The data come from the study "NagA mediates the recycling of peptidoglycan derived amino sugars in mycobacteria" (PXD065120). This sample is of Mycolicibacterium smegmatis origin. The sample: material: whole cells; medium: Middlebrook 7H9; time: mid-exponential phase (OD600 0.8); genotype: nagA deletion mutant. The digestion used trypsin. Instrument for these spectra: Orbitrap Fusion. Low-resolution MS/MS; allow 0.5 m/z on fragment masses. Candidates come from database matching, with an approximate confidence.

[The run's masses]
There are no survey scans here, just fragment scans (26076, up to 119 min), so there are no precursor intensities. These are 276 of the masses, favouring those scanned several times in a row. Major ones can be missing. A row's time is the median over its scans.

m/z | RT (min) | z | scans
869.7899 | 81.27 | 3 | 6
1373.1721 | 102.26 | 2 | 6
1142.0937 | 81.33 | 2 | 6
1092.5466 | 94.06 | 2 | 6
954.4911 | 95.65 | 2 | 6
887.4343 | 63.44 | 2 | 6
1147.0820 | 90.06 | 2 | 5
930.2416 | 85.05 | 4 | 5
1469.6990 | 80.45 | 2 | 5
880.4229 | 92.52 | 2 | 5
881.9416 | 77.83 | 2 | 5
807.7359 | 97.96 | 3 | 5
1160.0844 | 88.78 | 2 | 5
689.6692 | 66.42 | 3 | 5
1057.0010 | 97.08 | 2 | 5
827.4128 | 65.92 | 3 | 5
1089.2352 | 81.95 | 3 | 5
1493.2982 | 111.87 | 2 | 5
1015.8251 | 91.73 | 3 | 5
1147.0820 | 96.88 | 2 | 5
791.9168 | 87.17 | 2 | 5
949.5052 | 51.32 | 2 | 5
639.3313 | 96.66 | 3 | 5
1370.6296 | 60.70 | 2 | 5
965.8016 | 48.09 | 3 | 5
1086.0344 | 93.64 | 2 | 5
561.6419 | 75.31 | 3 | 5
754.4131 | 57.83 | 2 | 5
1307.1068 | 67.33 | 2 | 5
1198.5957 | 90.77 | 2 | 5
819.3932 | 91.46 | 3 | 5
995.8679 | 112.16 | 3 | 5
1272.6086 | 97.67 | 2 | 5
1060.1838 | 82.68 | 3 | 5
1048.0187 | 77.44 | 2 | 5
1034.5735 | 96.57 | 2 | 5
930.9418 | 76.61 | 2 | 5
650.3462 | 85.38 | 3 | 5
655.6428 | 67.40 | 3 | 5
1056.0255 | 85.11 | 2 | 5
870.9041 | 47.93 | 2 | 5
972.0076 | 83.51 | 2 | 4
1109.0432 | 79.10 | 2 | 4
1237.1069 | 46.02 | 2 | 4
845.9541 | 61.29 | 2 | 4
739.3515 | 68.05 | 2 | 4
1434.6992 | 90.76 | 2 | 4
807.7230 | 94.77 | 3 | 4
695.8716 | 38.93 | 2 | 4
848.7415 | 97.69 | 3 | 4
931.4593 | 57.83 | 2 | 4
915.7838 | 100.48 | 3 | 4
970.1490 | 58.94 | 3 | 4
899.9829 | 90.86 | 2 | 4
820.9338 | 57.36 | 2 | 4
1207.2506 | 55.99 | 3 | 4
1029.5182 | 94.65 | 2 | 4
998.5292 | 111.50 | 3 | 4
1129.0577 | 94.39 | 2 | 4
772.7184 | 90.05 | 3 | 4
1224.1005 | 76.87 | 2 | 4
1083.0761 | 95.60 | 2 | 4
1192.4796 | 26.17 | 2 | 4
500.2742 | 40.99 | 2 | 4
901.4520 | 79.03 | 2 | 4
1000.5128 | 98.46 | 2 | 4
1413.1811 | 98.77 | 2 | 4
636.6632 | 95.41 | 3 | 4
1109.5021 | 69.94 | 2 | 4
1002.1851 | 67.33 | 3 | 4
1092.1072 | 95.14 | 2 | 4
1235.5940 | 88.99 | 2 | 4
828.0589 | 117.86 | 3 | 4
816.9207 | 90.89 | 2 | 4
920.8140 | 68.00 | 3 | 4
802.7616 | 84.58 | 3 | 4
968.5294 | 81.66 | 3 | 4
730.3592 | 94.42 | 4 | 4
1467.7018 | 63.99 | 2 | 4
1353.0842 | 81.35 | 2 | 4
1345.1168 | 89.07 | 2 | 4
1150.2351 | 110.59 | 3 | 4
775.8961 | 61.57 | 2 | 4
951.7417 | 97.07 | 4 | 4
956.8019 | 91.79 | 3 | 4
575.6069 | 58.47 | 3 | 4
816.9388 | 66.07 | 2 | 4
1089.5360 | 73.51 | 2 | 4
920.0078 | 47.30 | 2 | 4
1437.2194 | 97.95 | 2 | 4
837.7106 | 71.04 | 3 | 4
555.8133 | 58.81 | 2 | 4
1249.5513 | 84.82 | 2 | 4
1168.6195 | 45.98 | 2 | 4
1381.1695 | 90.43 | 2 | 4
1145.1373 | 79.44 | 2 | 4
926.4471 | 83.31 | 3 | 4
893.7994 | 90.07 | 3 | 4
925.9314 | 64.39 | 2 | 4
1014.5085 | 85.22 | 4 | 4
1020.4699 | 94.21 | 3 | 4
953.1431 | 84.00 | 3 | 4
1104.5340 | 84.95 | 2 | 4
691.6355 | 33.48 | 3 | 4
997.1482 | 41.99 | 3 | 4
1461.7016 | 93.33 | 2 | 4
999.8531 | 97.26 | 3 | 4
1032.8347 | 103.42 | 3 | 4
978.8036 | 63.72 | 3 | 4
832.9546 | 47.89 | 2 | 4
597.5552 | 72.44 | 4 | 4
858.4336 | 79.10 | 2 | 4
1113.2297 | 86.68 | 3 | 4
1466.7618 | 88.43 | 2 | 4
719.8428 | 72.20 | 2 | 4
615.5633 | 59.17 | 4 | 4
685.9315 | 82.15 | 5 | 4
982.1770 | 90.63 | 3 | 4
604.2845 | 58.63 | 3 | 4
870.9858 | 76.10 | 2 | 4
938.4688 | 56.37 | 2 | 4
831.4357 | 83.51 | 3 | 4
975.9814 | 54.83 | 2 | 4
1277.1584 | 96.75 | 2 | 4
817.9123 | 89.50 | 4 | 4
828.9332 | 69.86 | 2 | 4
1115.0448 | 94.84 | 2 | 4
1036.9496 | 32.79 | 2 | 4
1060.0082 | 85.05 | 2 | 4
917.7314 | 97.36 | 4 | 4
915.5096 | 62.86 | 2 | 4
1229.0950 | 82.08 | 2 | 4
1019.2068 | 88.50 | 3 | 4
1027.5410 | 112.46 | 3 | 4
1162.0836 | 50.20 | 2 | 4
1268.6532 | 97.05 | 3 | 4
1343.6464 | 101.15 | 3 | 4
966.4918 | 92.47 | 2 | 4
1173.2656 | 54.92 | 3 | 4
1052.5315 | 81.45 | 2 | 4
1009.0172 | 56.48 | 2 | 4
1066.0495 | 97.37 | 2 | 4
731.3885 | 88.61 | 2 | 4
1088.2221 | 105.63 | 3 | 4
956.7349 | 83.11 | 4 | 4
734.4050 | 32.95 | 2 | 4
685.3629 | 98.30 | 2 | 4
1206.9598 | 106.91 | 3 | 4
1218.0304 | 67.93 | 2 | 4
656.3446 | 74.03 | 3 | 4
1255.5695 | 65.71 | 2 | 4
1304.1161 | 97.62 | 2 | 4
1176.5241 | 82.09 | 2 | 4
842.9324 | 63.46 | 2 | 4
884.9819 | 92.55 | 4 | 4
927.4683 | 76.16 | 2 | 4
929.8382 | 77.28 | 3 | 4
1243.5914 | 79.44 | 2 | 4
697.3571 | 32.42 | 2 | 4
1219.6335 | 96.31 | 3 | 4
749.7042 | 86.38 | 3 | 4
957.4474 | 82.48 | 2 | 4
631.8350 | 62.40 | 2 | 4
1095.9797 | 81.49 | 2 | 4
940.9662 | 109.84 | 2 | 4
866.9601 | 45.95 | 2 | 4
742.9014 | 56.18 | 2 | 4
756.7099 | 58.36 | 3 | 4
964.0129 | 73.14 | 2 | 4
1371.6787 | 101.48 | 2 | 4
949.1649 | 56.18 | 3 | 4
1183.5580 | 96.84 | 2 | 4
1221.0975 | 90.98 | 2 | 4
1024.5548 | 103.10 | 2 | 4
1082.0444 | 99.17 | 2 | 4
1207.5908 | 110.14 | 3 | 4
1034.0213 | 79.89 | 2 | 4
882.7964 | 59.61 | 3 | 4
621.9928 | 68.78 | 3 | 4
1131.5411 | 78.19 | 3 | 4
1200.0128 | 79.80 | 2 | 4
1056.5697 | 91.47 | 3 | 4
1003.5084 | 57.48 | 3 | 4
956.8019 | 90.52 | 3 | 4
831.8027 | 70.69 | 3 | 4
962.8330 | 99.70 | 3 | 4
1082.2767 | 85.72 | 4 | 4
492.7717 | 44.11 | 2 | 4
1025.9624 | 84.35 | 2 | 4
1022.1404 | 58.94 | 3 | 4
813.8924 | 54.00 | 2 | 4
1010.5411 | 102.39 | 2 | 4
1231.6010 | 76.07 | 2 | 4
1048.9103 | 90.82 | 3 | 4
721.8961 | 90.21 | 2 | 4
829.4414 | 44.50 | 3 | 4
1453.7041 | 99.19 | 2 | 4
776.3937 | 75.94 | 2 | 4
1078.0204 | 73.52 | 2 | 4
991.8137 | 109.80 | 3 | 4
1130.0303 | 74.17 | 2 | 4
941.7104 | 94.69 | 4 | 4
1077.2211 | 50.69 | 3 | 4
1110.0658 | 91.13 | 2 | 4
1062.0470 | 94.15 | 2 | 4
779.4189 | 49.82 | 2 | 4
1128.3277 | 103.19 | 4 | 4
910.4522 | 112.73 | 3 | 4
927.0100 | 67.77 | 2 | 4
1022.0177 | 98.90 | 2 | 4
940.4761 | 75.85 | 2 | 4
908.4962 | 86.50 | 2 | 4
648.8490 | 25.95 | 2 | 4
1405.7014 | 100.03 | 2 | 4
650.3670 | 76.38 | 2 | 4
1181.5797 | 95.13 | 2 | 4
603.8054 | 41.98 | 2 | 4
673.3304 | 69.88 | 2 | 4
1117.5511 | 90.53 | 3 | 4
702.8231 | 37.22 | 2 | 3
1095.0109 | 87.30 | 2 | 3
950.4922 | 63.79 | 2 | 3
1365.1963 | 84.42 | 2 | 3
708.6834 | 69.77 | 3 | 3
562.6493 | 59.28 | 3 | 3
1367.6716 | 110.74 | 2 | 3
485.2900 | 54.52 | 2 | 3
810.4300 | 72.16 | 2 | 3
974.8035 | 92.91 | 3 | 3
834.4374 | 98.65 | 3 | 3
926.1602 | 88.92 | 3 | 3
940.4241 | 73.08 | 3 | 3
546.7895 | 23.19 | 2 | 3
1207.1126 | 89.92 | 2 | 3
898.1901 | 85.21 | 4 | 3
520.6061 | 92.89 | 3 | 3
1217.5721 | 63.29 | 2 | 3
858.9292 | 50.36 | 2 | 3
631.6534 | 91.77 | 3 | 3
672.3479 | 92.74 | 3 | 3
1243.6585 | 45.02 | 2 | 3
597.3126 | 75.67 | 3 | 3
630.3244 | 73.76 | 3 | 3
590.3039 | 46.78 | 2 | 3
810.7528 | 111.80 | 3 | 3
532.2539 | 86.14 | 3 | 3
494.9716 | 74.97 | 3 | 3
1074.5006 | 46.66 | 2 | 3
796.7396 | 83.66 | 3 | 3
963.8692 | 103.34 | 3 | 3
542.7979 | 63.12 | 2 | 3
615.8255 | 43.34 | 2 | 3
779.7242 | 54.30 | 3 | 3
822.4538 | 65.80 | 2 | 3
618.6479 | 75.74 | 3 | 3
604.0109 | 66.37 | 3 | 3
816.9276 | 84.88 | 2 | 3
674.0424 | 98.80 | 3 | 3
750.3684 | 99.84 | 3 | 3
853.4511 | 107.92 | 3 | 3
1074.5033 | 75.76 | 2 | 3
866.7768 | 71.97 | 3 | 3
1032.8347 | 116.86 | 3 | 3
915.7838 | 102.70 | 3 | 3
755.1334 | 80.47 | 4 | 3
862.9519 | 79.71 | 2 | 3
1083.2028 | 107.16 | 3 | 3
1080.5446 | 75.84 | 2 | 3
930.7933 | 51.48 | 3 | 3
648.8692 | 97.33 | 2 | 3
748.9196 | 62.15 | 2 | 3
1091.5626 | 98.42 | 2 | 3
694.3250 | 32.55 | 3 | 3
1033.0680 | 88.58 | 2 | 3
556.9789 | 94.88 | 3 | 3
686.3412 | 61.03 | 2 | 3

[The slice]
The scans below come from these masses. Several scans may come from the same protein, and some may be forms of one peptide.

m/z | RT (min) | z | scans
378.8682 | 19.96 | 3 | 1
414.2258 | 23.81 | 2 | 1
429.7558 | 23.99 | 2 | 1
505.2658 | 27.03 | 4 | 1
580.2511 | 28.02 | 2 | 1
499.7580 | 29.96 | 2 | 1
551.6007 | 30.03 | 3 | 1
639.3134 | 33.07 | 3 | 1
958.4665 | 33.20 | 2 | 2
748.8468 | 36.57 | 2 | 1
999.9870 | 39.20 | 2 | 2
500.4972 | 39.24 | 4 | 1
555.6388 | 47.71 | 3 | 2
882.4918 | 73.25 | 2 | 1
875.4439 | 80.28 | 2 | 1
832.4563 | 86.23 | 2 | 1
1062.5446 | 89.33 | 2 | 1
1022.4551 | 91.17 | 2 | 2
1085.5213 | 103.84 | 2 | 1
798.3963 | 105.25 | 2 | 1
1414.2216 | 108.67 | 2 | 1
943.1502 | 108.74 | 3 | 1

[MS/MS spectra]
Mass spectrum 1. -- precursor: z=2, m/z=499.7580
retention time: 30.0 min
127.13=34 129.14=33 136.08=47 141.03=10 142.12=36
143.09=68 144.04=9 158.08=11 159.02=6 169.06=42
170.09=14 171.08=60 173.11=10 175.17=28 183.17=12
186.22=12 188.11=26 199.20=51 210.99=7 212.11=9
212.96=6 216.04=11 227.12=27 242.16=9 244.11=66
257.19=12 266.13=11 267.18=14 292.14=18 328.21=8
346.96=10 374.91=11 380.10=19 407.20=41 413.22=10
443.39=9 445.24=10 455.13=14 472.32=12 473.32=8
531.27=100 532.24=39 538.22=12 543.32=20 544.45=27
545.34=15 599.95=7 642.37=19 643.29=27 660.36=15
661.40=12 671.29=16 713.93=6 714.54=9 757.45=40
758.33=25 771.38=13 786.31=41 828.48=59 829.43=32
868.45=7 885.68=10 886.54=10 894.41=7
Labelled peaks:
143.09	a2
171.08	b2
175.17	y1
242.16	b3
257.19	y2-NH3
266.13	y4++
443.39	y8++
531.27	y4
532.24	y4 M+1
642.37	y5-H2O
643.29	y5-NH3
660.36	y5
757.45	y6
758.33	y6 M+1
828.48	y7
829.43	y7 M+1
868.45	y8-NH3
Likeliest peptide: LGAPEPC(cam)VR
Probability: 99%
From: Iron-containing redox enzyme family protein (MSMEG_1773, A0QTA7)

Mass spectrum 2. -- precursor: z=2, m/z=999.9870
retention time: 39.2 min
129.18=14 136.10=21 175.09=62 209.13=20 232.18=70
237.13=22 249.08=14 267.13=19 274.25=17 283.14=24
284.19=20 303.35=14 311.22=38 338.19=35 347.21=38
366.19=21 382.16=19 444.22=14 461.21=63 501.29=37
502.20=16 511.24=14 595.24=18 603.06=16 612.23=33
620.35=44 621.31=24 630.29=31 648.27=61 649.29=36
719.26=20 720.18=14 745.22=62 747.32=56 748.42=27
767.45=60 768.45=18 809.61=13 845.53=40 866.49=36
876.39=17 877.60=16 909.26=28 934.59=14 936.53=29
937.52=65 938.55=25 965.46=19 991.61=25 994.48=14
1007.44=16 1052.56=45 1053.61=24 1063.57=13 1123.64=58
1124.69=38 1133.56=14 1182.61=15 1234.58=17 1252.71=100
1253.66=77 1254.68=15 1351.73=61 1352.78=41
Labelled peaks:
136.10	imm. Y
175.09	y1
274.25	y2
283.14	a2
311.22	b2
382.16	b3
501.29	y4
502.20	y4 M+1
511.24	b4
630.29	y5 or b5-H2O
648.27	b5
719.26	a6
745.22	y13++
747.32	b6
748.42	b6 M+1
767.45	y6
768.45	y6 M+1
809.61	y14++
866.49	y7
876.39	b7
937.52	y8
938.55	y8 M+1
1052.56	y9
1053.61	y9 M+1
1123.64	y10
1124.69	y10 M+1
1133.56	b10
1234.58	y11-H2O
1252.71	y11
1253.66	y11 M+1
1351.73	y12
1352.78	y12 M+1
Likeliest peptide: FYAEHVEADAVHEQVVR
Probability: 99%
From: Iron-containing redox enzyme family protein (MSMEG_1773, A0QTA7)

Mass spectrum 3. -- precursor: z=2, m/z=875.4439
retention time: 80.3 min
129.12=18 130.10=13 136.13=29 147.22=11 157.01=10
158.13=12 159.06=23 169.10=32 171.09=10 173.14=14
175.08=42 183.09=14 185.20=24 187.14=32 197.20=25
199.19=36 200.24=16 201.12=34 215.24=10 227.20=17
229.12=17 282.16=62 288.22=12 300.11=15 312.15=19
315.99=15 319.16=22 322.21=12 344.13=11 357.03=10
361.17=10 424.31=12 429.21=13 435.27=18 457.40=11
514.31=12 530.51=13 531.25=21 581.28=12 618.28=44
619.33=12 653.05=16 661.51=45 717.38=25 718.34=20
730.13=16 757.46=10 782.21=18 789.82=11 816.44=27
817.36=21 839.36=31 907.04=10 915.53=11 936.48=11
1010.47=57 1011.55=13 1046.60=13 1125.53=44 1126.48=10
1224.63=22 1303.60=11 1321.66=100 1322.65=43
Labelled peaks:
136.13	imm. Y
157.01	y1-H2O
158.13	y1-NH3
173.14	a2
175.08	y1
183.09	b2-H2O
201.12	b2
282.16	b3-H2O
288.22	y2
300.11	b3
429.21	b4
435.27	y3
581.28	y4-NH3
661.51	y12++
839.36	y7
936.48	y8-NH3
1010.47	y9
1011.55	y9 M+1
1125.53	y10
1126.48	y10 M+1
1224.63	y11
1303.60	y12-H2O
1321.66	y12
1322.65	y12 M+1
Likeliest peptide: LSVEPVDGNGPSYFLR
Probability: 99%
From: Iron-containing redox enzyme family protein (MSMEG_1773, A0QTA7)

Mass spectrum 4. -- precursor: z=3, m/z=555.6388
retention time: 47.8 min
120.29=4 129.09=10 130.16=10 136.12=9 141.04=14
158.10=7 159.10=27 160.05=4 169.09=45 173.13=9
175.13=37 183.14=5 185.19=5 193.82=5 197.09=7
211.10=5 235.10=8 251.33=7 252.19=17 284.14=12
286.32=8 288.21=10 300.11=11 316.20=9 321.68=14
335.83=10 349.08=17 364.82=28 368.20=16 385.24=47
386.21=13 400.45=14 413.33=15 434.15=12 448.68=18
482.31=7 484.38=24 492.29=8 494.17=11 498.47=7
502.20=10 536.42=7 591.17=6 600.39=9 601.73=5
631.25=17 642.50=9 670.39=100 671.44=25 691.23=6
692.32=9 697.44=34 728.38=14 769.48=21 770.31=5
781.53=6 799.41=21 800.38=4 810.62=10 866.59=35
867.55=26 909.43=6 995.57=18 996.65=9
Labelled peaks:
141.04	a2
158.10	y1-NH3
159.10	imm. W
169.09	b2
175.13	y1
288.21	y2
335.83	b6++ or y5++
368.20	y3-NH3
385.24	y3
386.21	y3 M+1
400.45	b7++
434.15	y7++
448.68	b8++
484.38	y4
591.17	b10++
670.39	y5 or b6
769.48	y6
770.31	y6 M+1
799.41	b7
800.38	b7 M+1
866.59	y7
995.57	y8 or b9
Likeliest peptide: APHNHLEPVWVPLR
Probability: 99%
From: Iron-containing redox enzyme family protein (MSMEG_1773, A0QTA7)

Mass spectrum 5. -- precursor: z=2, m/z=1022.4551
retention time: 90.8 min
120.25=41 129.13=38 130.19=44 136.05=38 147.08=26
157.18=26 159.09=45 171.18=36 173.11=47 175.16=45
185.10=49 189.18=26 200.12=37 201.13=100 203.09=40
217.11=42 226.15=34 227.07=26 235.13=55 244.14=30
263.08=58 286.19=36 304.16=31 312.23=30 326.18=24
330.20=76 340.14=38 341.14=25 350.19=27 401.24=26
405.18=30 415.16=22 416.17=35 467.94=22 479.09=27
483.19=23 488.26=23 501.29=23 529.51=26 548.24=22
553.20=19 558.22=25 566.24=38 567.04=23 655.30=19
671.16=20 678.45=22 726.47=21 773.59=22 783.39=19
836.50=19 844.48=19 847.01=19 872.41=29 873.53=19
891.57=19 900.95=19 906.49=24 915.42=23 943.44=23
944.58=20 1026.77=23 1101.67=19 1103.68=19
Labelled peaks:
120.25	imm. F
159.09	imm. W
173.11	a2
201.13	b2
312.23	b3-H2O
330.20	b3
350.19	y3-H2O
415.16	a4
483.19	y4
558.22	b5
671.16	y6
844.48	a7
872.41	b7
915.42	a8
943.44	b8
1101.67	y10
Likeliest peptide: AEEIDKWADLTTSTDFDS
Probability: 99%
From: Short chain dehydrogenase (MSMEG_2026, A0QU00)

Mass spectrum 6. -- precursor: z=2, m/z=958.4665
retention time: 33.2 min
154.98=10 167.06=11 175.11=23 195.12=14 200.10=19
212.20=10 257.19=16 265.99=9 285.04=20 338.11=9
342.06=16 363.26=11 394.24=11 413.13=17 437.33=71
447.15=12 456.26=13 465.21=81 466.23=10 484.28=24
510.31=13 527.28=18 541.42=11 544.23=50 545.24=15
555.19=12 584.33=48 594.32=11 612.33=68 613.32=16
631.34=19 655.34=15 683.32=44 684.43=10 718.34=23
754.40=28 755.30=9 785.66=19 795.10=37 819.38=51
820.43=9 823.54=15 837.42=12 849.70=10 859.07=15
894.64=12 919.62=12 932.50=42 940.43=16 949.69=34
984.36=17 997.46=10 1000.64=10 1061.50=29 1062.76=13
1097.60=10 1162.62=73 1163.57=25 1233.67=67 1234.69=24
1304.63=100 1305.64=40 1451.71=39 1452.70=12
Labelled peaks:
175.11	y1
200.10	b3
447.15	b6-H2O or y4
465.21	b6
466.23	b6 M+1
527.28	y5-NH3
544.23	y5
545.24	y5 M+1
584.33	a7
594.32	b7-H2O
612.33	b7
631.34	y6
655.34	a8
683.32	b8
684.43	b8 M+1
718.34	y7
754.40	b9
755.30	b9 M+1
795.10	y15++
819.38	y8
820.43	y8 M+1
823.54	y16++
837.42	b10-H2O
859.07	y17++
894.64	y18++
932.50	y9
949.69	precursor-H2O++
984.36	b11
1061.50	y10
1097.60	b12
1162.62	y11
1163.57	y11 M+1
1233.67	y12
1234.69	y12 M+1
1304.63	y13
1305.64	y13 M+1
1451.71	y14
1452.70	y14 M+1
Likeliest peptide: GAAAGHFAATEITSSPGSQR
Probability: 99%
From: Iron-containing redox enzyme family protein (MSMEG_1773, A0QTA7)

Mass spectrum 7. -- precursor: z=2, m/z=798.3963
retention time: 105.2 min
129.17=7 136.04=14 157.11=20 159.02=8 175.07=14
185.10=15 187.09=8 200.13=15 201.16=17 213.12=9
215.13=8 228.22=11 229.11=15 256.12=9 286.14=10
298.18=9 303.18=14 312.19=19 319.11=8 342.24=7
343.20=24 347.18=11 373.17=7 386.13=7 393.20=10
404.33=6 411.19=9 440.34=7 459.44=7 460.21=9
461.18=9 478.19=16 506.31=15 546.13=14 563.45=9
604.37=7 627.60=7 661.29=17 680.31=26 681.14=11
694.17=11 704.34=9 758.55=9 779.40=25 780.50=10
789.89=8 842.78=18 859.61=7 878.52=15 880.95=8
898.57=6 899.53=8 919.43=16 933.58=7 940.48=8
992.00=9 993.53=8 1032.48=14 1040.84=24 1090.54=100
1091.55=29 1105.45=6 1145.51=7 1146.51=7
Labelled peaks:
136.04	imm. Y
157.11	y1-H2O
175.07	y1
201.16	a2
215.13	y2-NH3
229.11	b2
286.14	b3
343.20	b4
478.19	a5
506.31	b5
627.60	y11++
680.31	y6
681.14	y6 M+1
779.40	y7
780.50	y7 M+1
878.52	y8
898.57	b9-H2O
993.53	y9
1090.54	y10
1091.55	y10 M+1
Likeliest peptide: DLGGYPDVVGPFFGR
Probability: 99%
From: Ferritin-like domain-containing protein (MSMEI_3340, I7FM56)

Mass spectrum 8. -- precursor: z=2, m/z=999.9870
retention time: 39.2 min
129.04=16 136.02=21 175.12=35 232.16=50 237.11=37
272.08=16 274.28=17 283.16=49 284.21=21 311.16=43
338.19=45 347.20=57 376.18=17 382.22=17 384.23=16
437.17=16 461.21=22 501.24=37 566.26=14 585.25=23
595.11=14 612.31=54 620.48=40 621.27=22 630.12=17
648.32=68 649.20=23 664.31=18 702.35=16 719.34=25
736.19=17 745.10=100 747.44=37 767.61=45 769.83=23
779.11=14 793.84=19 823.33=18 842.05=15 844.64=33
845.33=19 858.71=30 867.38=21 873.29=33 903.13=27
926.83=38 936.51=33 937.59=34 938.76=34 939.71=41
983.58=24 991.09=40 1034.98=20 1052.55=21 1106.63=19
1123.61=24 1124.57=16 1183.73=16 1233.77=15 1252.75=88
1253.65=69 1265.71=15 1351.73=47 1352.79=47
The same precursor as scan 2 and at about the same time. The peaks in common include that scan's y4, y6, y8, y9, y10, y11, y12 and y13++.
Labelled peaks:
136.02	imm. Y
175.12	y1
274.28	y2
283.16	a2
311.16	b2
382.22	b3
501.24	y4
648.32	b5
649.20	b5 M+1
719.34	a6
745.10	y13++
747.44	b6
767.61	y6
926.83	y16++
937.59	y8
991.09	precursor-H2O++
1052.55	y9
1106.63	y10-NH3
1123.61	y10
1124.57	y10 M+1
1252.75	y11
1253.65	y11 M+1
1351.73	y12
1352.79	y12 M+1
Likeliest peptide: FYAEHVEADAVHEQVVR
Probability: 99%
From: Iron-containing redox enzyme family protein (MSMEG_1773, A0QTA7)

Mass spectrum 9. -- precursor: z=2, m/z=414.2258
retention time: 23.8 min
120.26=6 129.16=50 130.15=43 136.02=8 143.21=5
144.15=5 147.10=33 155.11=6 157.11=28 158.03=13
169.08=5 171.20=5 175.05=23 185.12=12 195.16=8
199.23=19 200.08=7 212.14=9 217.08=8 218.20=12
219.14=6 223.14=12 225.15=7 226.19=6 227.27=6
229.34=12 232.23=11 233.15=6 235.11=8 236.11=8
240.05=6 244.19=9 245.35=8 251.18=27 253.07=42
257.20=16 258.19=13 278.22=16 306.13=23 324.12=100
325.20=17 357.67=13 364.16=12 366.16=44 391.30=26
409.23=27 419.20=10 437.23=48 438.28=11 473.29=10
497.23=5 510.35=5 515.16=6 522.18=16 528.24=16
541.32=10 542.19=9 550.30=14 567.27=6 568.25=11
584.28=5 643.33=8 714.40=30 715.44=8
Labelled peaks:
129.16	y1-H2O
147.10	y1
157.11	a2
185.12	b2
278.22	y2
357.67	y6++
391.30	y3
409.23	a4
419.20	b4-H2O
437.23	b4
438.28	b4 M+1
510.35	y4-H2O
528.24	y4
550.30	b5
643.33	y5
714.40	y6
715.44	y6 M+1
Likeliest peptide: LADHLMK
Probability: 99%
From: Iron-containing redox enzyme family protein (MSMEG_1773, A0QTA7)

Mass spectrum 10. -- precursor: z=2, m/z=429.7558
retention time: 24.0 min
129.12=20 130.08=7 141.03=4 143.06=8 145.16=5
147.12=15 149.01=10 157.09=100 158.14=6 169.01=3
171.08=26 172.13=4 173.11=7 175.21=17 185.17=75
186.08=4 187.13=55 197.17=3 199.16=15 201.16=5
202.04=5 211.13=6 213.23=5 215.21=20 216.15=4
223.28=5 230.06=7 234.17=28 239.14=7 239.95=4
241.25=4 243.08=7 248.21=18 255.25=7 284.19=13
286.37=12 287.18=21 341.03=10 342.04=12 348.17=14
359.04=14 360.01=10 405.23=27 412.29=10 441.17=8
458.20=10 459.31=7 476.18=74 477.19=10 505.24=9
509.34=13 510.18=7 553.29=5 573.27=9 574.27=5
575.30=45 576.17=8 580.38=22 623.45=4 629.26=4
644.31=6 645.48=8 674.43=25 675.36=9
Labelled peaks:
129.12	y1-H2O
147.12	y1
157.09	a2
185.17	b2
234.17	y2
284.19	b3
348.17	y3
405.23	y4
458.20	y5-H2O
476.18	y5
477.19	y5 M+1
575.30	y6
576.17	y6 M+1
674.43	y7
675.36	y7 M+1
Likeliest peptide: ALVVAGNSK
Probability: 99%
From: Enoyl-CoA hydratase EchA3 (echA3, I7G5A7)

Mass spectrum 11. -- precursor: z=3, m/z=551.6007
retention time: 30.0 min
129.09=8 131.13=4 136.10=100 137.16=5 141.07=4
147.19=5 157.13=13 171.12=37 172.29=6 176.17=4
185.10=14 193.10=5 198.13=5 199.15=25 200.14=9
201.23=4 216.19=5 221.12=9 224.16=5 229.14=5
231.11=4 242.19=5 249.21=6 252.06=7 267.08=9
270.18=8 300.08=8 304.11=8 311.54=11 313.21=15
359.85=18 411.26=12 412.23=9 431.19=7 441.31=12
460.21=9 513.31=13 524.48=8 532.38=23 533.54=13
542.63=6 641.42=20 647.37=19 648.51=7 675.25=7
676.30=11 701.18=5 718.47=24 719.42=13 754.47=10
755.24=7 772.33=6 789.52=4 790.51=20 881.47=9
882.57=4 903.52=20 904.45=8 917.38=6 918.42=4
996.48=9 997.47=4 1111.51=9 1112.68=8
Labelled peaks:
136.10	imm. Y
157.13	y1-H2O
198.13	b2-H2O
199.15	b2-NH3
270.18	b3-NH3
359.85	y7++
411.26	b5-H2O
431.19	y4
441.31	y8++
532.38	y5
647.37	y6
718.47	y7
772.33	b8
881.47	y8
882.57	y8 M+1
917.38	b9-H2O
996.48	y9
997.47	y9 M+1
1111.51	y10
Likeliest peptide: QSAAAIDDYADTAGKR
Probability: 99%
From: Short chain dehydrogenase (MSMEG_2026, A0QU00)

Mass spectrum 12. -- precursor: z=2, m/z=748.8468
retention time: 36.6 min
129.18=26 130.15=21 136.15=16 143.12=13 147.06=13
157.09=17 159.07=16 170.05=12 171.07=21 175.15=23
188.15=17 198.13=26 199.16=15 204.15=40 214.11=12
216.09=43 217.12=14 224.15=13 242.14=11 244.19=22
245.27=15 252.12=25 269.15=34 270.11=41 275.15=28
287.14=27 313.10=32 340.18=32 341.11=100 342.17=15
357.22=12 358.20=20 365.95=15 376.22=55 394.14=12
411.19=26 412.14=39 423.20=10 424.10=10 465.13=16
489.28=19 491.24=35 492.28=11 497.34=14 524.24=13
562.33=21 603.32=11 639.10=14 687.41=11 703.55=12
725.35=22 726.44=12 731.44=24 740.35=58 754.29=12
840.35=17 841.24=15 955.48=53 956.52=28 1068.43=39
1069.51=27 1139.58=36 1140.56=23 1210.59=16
Against scan 11, the neutral mass is about 156.10 Da lighter. Moved by the same mass: scan 11's y4 to 275.15 (y3 here), y5 to 376.22 (y4 here), y6 to 491.24 (y5 here), y7 to 562.33 (y6 here), y8 to 725.35 (y7 here).
Labelled peaks:
136.15	imm. Y
147.06	y1
188.15	a2
198.13	b2-H2O
204.15	y2
216.09	b2
269.15	b3-H2O
270.11	b3-NH3
275.15	y3
287.14	b3
340.18	b4-H2O
341.11	b4-NH3
358.20	b4
376.22	y4
411.19	b5-H2O
412.14	b5-NH3
491.24	y5
492.28	y5 M+1
524.24	b6-H2O
562.33	y6
725.35	y7
726.44	y7 M+1
754.29	b8-H2O
840.35	y8
955.48	y9
956.52	y9 M+1
1068.43	y10
1069.51	y10 M+1
1139.58	y11
1140.56	y11 M+1
1210.59	y12
Likeliest peptide: QSAAAIDDYADTAGK
Probability: 99%
From: Short chain dehydrogenase (MSMEG_2026, A0QU00)

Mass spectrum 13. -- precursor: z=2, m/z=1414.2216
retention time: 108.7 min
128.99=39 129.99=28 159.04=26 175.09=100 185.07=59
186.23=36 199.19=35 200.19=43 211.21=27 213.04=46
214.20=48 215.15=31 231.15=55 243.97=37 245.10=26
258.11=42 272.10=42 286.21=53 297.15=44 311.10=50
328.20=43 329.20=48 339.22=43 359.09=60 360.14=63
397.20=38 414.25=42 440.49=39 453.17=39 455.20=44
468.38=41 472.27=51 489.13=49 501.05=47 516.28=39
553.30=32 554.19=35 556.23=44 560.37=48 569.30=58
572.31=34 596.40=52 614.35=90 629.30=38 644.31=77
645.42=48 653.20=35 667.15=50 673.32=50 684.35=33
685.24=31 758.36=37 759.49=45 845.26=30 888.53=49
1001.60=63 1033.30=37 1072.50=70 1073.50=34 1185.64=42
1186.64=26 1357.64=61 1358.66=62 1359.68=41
Labelled peaks:
175.09	y1
185.07	b2
258.11	a3
286.21	b3
397.20	b4-H2O
516.28	y4
614.35	b6
644.31	y5
759.49	y6
888.53	y7
1001.60	y8
1072.50	y9
1073.50	y9 M+1
1185.64	y10
1186.64	y10 M+1
1357.64	y12 or b13
Likeliest peptide: ALTEQAAPFDEALLGDLALEDQLLDR
Probability: 99%
From: Ferritin-like domain-containing protein (MSMEI_3340, I7FM56)

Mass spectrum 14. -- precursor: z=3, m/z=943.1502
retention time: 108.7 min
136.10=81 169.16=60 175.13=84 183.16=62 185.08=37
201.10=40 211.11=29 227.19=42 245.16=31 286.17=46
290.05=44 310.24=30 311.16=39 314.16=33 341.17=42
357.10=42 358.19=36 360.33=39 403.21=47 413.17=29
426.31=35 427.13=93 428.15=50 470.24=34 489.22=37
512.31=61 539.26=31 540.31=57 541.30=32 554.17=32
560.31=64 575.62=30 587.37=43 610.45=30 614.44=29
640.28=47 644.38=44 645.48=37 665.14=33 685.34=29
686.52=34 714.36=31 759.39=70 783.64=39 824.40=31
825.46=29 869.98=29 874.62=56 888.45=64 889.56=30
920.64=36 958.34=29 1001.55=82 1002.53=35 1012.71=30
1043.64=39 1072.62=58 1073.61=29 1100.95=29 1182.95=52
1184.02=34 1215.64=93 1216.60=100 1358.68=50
Same neutral mass as scan 13, at another charge and at about the same time. The peaks in common include that scan's b3, b6, y1, y5, y6, y7, y8 and y9.
Labelled peaks:
175.13	y1
185.08	b2
286.17	b3
290.05	y2
403.21	y3
614.44	b6
644.38	y5
685.34	b7
759.39	y6
888.45	y7
889.56	y7 M+1
1001.55	y8
1002.53	y8 M+1
1072.62	y9
1073.61	y9 M+1
Likeliest peptide: ALTEQAAPFDEALLGDLALEDQLLDR
Probability: 90%
From: Ferritin-like domain-containing protein (MSMEI_3340, I7FM56)

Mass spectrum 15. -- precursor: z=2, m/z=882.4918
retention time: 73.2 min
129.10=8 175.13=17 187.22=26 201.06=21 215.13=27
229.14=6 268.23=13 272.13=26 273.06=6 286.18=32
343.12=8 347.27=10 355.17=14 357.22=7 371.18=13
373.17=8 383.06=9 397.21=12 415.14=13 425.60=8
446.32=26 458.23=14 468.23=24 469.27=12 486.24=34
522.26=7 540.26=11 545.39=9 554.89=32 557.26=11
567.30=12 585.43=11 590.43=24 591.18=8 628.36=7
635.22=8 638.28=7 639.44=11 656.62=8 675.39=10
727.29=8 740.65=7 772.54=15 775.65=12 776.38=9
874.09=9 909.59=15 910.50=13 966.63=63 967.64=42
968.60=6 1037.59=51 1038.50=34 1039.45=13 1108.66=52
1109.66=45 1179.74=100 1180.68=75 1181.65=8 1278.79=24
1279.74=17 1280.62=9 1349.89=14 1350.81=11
Labelled peaks:
175.13	y1
187.22	a2
215.13	b2
229.14	y2-NH3
268.23	b3-H2O
286.18	b3
347.27	y3
397.21	b4-H2O
415.14	b4
446.32	y4
458.23	a5
468.23	b5-H2O
486.24	b5
545.39	y5
554.89	y11++
567.30	b6-H2O
585.43	b6
590.43	y12++
628.36	a7
638.28	b7-H2O
675.39	y14++
772.54	y7
775.65	y16++
909.59	y8
966.63	y9
967.64	y9 M+1
1037.59	y10
1038.50	y10 M+1
1108.66	y11
1109.66	y11 M+1
1179.74	y12
1180.68	y12 M+1
1278.79	y13
1279.74	y13 M+1
1349.89	y14
1350.81	y14 M+1
Likeliest peptide: TLAEAVAAAGHNLVVTAR
Probability: 99%
From: Short chain dehydrogenase (MSMEG_2026, A0QU00)

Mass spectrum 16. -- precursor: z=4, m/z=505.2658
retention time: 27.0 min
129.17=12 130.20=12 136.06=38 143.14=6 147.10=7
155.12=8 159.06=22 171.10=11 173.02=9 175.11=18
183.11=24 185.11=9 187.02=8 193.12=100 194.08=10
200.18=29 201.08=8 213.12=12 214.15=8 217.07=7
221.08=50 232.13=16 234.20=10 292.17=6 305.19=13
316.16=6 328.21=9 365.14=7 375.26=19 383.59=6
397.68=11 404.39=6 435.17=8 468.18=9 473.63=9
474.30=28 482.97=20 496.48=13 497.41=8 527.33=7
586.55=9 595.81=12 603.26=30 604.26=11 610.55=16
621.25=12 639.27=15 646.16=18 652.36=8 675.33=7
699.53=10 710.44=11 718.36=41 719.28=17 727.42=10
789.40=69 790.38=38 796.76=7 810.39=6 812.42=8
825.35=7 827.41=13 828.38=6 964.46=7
Labelled peaks:
129.17	y1-H2O
147.10	y1
183.11	b2-NH3
200.18	b2
217.07	y2-NH3
234.20	y2
305.19	y3
328.21	b3
404.39	y4
482.97	y9++
610.55	y12++
646.16	y13++
710.44	y14++ or b7-H2O
796.76	y16++
810.39	y8-NH3
827.41	y8
828.38	y8 M+1
964.46	y9
Likeliest peptide: AQQVATEAAALHTNAHVASK
Probability: 99%
From: Enoyl-CoA hydratase EchA3 (echA3, I7G5A7)

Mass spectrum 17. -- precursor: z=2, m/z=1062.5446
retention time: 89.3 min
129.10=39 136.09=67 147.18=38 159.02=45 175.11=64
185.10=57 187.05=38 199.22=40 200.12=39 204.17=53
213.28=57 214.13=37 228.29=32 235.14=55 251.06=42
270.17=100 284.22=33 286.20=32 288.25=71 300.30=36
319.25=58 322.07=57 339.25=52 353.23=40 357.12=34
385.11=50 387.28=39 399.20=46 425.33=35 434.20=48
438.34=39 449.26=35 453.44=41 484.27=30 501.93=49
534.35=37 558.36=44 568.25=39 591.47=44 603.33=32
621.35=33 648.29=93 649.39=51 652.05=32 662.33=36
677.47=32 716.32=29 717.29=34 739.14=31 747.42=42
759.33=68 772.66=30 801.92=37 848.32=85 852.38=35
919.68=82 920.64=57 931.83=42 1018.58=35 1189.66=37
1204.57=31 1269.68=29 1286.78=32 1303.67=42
Labelled peaks:
129.10	y1-H2O
136.09	imm. Y
147.18	y1 or a2
175.11	b2
204.17	y2
270.17	b3-H2O
288.25	b3
319.25	y3
387.28	b4
434.20	y4
648.29	y6
649.39	y6 M+1
747.42	y7
848.32	y8
919.68	y9
920.64	y9 M+1
1018.58	y10
1189.66	y12
1303.67	y13
Likeliest peptide: SSLVSYALNGNVATVTLDDGK
Probability: 99%
From: Enoyl-CoA hydratase EchA3 (echA3, I7G5A7)

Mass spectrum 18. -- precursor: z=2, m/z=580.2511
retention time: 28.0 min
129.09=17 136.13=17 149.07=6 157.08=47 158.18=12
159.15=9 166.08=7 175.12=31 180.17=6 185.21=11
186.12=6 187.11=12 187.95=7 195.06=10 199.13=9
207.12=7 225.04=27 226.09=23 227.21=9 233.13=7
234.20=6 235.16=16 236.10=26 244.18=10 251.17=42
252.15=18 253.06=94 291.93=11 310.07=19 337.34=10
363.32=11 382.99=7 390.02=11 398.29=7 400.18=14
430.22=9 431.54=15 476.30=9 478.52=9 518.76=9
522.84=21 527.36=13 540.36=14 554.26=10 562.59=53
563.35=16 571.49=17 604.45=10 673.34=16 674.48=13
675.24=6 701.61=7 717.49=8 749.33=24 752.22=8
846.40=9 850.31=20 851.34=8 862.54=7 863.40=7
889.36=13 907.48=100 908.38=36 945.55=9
Labelled peaks:
157.08	y1-H2O
175.12	y1
225.04	a2
235.16	b2-H2O
253.06	b2
310.07	b3
522.84	y8++
571.49	precursor-H2O++
749.33	y5
850.31	y6
851.34	y6 M+1
889.36	y7-H2O
907.48	y7
908.38	y7 M+1
Likeliest peptide: DHGTWEQMR
Probability: 99%
From: Iron-containing redox enzyme family protein (MSMEG_1773, A0QTA7)

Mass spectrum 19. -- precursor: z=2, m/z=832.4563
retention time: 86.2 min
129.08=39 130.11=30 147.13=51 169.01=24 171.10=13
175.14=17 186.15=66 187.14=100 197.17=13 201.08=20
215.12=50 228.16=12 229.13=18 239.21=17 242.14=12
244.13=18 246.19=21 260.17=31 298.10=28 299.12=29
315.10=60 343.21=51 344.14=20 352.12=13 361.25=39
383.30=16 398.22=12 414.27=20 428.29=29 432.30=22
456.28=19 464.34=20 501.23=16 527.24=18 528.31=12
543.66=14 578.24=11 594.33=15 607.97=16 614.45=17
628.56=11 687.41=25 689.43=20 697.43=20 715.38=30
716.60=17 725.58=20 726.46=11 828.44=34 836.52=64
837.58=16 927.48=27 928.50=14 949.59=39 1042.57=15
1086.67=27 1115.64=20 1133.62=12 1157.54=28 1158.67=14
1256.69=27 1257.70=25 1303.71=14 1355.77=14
Labelled peaks:
129.08	y1-H2O
147.13	y1
187.14	a2
197.17	b2-H2O
215.12	b2
242.14	y2-H2O
260.17	y2
343.21	y3-H2O
361.25	y3
414.27	y4-H2O
432.30	y4
578.24	b5
594.33	y11++
614.45	y6-H2O
687.41	a6
689.43	y7
697.43	b6-H2O
715.38	b6
725.58	y13++
828.44	b7
836.52	y8
837.58	y8 M+1
949.59	y9
1086.67	y10
1115.64	b10-H2O
1133.62	b10
1303.71	b12
Likeliest peptide: TLFDTHIFGTVATIK
Probability: 99%
From: Short chain dehydrogenase (MSMEG_2026, A0QU00)

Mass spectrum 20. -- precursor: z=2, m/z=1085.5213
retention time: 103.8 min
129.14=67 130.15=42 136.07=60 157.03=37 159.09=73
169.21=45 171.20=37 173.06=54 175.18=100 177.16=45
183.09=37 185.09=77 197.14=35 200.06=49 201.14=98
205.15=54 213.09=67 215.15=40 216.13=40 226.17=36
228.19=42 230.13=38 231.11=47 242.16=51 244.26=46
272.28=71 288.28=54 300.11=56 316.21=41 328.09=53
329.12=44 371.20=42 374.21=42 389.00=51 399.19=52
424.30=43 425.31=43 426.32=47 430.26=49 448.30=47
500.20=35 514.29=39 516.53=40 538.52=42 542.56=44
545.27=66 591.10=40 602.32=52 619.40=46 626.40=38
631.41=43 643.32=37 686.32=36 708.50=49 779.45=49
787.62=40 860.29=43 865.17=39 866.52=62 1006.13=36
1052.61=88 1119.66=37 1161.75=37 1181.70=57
Labelled peaks:
159.09	imm. W
175.18	y1
177.16	a2
205.15	b2
288.28	y2
425.31	y3
538.52	y4
708.50	y6
779.45	y7
866.52	y8
1052.61	y9
1181.70	y10
Likeliest peptide: GFDGVDPDWEWSAGLLHLR
Probability: 99%
From: Iron-containing redox enzyme family protein (MSMEG_1773, A0QTA7)

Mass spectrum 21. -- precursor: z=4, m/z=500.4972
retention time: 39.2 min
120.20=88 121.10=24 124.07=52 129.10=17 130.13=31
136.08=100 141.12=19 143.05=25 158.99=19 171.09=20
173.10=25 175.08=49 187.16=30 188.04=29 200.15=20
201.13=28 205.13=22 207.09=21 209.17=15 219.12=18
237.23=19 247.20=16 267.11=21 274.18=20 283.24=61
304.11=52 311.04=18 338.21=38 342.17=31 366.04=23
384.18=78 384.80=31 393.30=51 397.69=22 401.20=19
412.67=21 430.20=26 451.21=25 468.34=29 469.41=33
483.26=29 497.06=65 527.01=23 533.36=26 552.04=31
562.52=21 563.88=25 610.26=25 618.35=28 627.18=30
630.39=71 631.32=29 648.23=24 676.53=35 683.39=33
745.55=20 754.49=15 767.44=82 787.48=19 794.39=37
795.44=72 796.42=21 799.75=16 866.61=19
Same neutral mass as scan 2, in a different charge state and at about the same time. The peaks in common include that scan's b2, b5, y1, y2, y6 and y7.
Labelled peaks:
120.20	imm. F
136.08	imm. Y
175.08	y1
187.16	y3++
274.18	y2
283.24	a2
311.04	b2
469.41	y8++
483.26	y4-H2O or a4
497.06	y13+++
527.01	y9++
562.52	y10++
563.88	y15+++
627.18	y11++
630.39	y5
631.32	y5 M+1
648.23	b5
676.53	y12++
767.44	y6
866.61	y7
Likeliest peptide: FYAEHVEADAVHEQVVR
Probability: 99%
From: Iron-containing redox enzyme family protein (MSMEG_1773, A0QTA7)

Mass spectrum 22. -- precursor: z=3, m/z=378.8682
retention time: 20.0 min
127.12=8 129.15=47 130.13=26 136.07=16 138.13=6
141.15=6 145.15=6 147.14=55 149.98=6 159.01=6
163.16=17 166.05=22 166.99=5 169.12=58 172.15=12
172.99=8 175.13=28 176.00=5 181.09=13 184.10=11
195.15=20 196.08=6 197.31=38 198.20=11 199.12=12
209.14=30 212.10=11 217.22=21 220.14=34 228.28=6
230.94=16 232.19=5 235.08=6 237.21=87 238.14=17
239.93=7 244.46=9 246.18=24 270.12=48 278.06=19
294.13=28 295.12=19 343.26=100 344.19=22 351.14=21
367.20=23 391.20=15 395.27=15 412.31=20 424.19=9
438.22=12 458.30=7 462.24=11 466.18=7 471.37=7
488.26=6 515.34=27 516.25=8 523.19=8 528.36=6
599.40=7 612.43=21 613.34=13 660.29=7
Labelled peaks:
129.15	y1-H2O
147.14	y1
172.15	y3++
209.14	a2
228.28	y2-H2O
237.21	b2
246.18	y2
294.13	b3
343.26	y3
367.20	a4
395.27	b4
458.30	y4
515.34	y5
516.25	y5 M+1
523.19	b5
612.43	y6
660.29	b7-NH3
Likeliest peptide: VHGTQPGDPVK
Probability: 99%
From: Short chain dehydrogenase (MSMEG_2026, A0QU00)

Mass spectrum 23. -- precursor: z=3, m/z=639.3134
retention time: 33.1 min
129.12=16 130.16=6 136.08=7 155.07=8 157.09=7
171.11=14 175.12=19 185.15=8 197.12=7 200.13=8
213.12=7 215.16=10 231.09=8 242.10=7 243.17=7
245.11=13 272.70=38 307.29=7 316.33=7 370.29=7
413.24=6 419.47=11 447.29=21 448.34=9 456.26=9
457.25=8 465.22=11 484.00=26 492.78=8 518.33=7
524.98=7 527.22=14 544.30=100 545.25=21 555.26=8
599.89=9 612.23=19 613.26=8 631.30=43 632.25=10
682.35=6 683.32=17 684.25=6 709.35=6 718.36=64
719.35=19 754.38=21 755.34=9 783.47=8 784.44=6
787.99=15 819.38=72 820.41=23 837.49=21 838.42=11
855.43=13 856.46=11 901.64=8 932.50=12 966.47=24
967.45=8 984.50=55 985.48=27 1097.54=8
Same neutral mass as scan 6, at another charge and at about the same time. Shared peaks include scan 6's b11, b12, y1, y5, y6, y7, y8 and y9.
Labelled peaks:
129.12	b2
136.08	b4++
157.09	y1-H2O
175.12	y1
200.13	b3
272.70	y5++
316.33	y6++
419.47	b10-H2O++
447.29	y4
465.22	b6
492.78	b11++
527.22	y5-NH3
544.30	y5
545.25	y5 M+1
599.89	b13++
612.23	b7
613.26	b7 M+1
631.30	y6
632.25	y6 M+1
683.32	b8
684.25	b8 M+1
718.36	y7
719.35	y7 M+1
754.38	b9
755.34	b9 M+1
819.38	y8
820.41	y8 M+1
855.43	b10
932.50	y9
966.47	b11-H2O
967.45	b11-H2O M+1
984.50	b11
985.48	b11 M+1
1097.54	b12
Likeliest peptide: GAAAGHFAATEITSSPGSQR
Probability: 99%
From: Iron-containing redox enzyme family protein (MSMEG_1773, A0QTA7)

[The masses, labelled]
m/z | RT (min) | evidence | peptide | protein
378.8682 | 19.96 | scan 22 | VHGTQPGDPVK | Short chain dehydrogenase (A0QU00)
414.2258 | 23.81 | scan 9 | LADHLMK | Iron-containing redox enzyme family protein (A0QTA7)
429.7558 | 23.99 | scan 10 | ALVVAGNSK | echA3
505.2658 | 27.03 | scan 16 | AQQVATEAAALHTNAHVASK | echA3
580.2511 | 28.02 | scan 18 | DHGTWEQMR | Iron-containing redox enzyme family protein (A0QTA7)
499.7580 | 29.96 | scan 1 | LGAPEPC(cam)VR | Iron-containing redox enzyme family protein (A0QTA7)
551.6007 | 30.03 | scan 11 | QSAAAIDDYADTAGKR | Short chain dehydrogenase (A0QU00)
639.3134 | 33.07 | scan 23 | GAAAGHFAATEITSSPGSQR | Iron-containing redox enzyme family protein (A0QTA7)
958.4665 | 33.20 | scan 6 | GAAAGHFAATEITSSPGSQR | Iron-containing redox enzyme family protein (A0QTA7)
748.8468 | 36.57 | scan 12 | QSAAAIDDYADTAGK | Short chain dehydrogenase (A0QU00)
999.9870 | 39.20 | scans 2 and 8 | FYAEHVEADAVHEQVVR | Iron-containing redox enzyme family protein (A0QTA7)
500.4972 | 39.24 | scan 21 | FYAEHVEADAVHEQVVR | Iron-containing redox enzyme family protein (A0QTA7)
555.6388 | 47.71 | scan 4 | APHNHLEPVWVPLR | Iron-containing redox enzyme family protein (A0QTA7)
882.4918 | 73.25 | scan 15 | TLAEAVAAAGHNLVVTAR | Short chain dehydrogenase (A0QU00)
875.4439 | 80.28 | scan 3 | LSVEPVDGNGPSYFLR | Iron-containing redox enzyme family protein (A0QTA7)
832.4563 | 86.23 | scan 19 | TLFDTHIFGTVATIK | Short chain dehydrogenase (A0QU00)
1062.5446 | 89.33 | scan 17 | SSLVSYALNGNVATVTLDDGK | echA3
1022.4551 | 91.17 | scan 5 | AEEIDKWADLTTSTDFDS | Short chain dehydrogenase (A0QU00)
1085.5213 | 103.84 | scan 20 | GFDGVDPDWEWSAGLLHLR | Iron-containing redox enzyme family protein (A0QTA7)
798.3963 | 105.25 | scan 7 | DLGGYPDVVGPFFGR | Ferritin-like domain-containing protein (I7FM56)
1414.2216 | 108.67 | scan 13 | ALTEQAAPFDEALLGDLALEDQLLDR | Ferritin-like domain-containing protein (I7FM56)
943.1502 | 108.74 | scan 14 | ALTEQAAPFDEALLGDLALEDQLLDR | Ferritin-like domain-containing protein (I7FM56)

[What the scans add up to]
- Scans 1, 2, 3, 4, 6, 8, 9, 18, 20, 21 and 23: 8 peptides of Iron-containing redox enzyme family protein (MSMEG_1773, A0QTA7). These scans cover residues 31-44, 67-85, 116-140, 235-254, 262-287 and 319-325 of its 340 residues.
- Scans 5, 11, 12, 15, 19 and 22: 6 peptides of Short chain dehydrogenase (MSMEG_2026, A0QU00). These scans cover residues 16-33, 101-115, 191-206, 213-223 and 259-276 of its 276 residues.
- Scans 7, 13 and 14: 2 peptides of Ferritin-like domain-containing protein (MSMEI_3340, I7FM56). These scans cover residues 78-92 and 99-124 of its 335 residues.
- Scans 10, 16 and 17: 3 peptides of Enoyl-CoA hydratase EchA3 (echA3, I7G5A7). These scans cover residues 2-22, 52-60 and 192-211 of its 235 residues.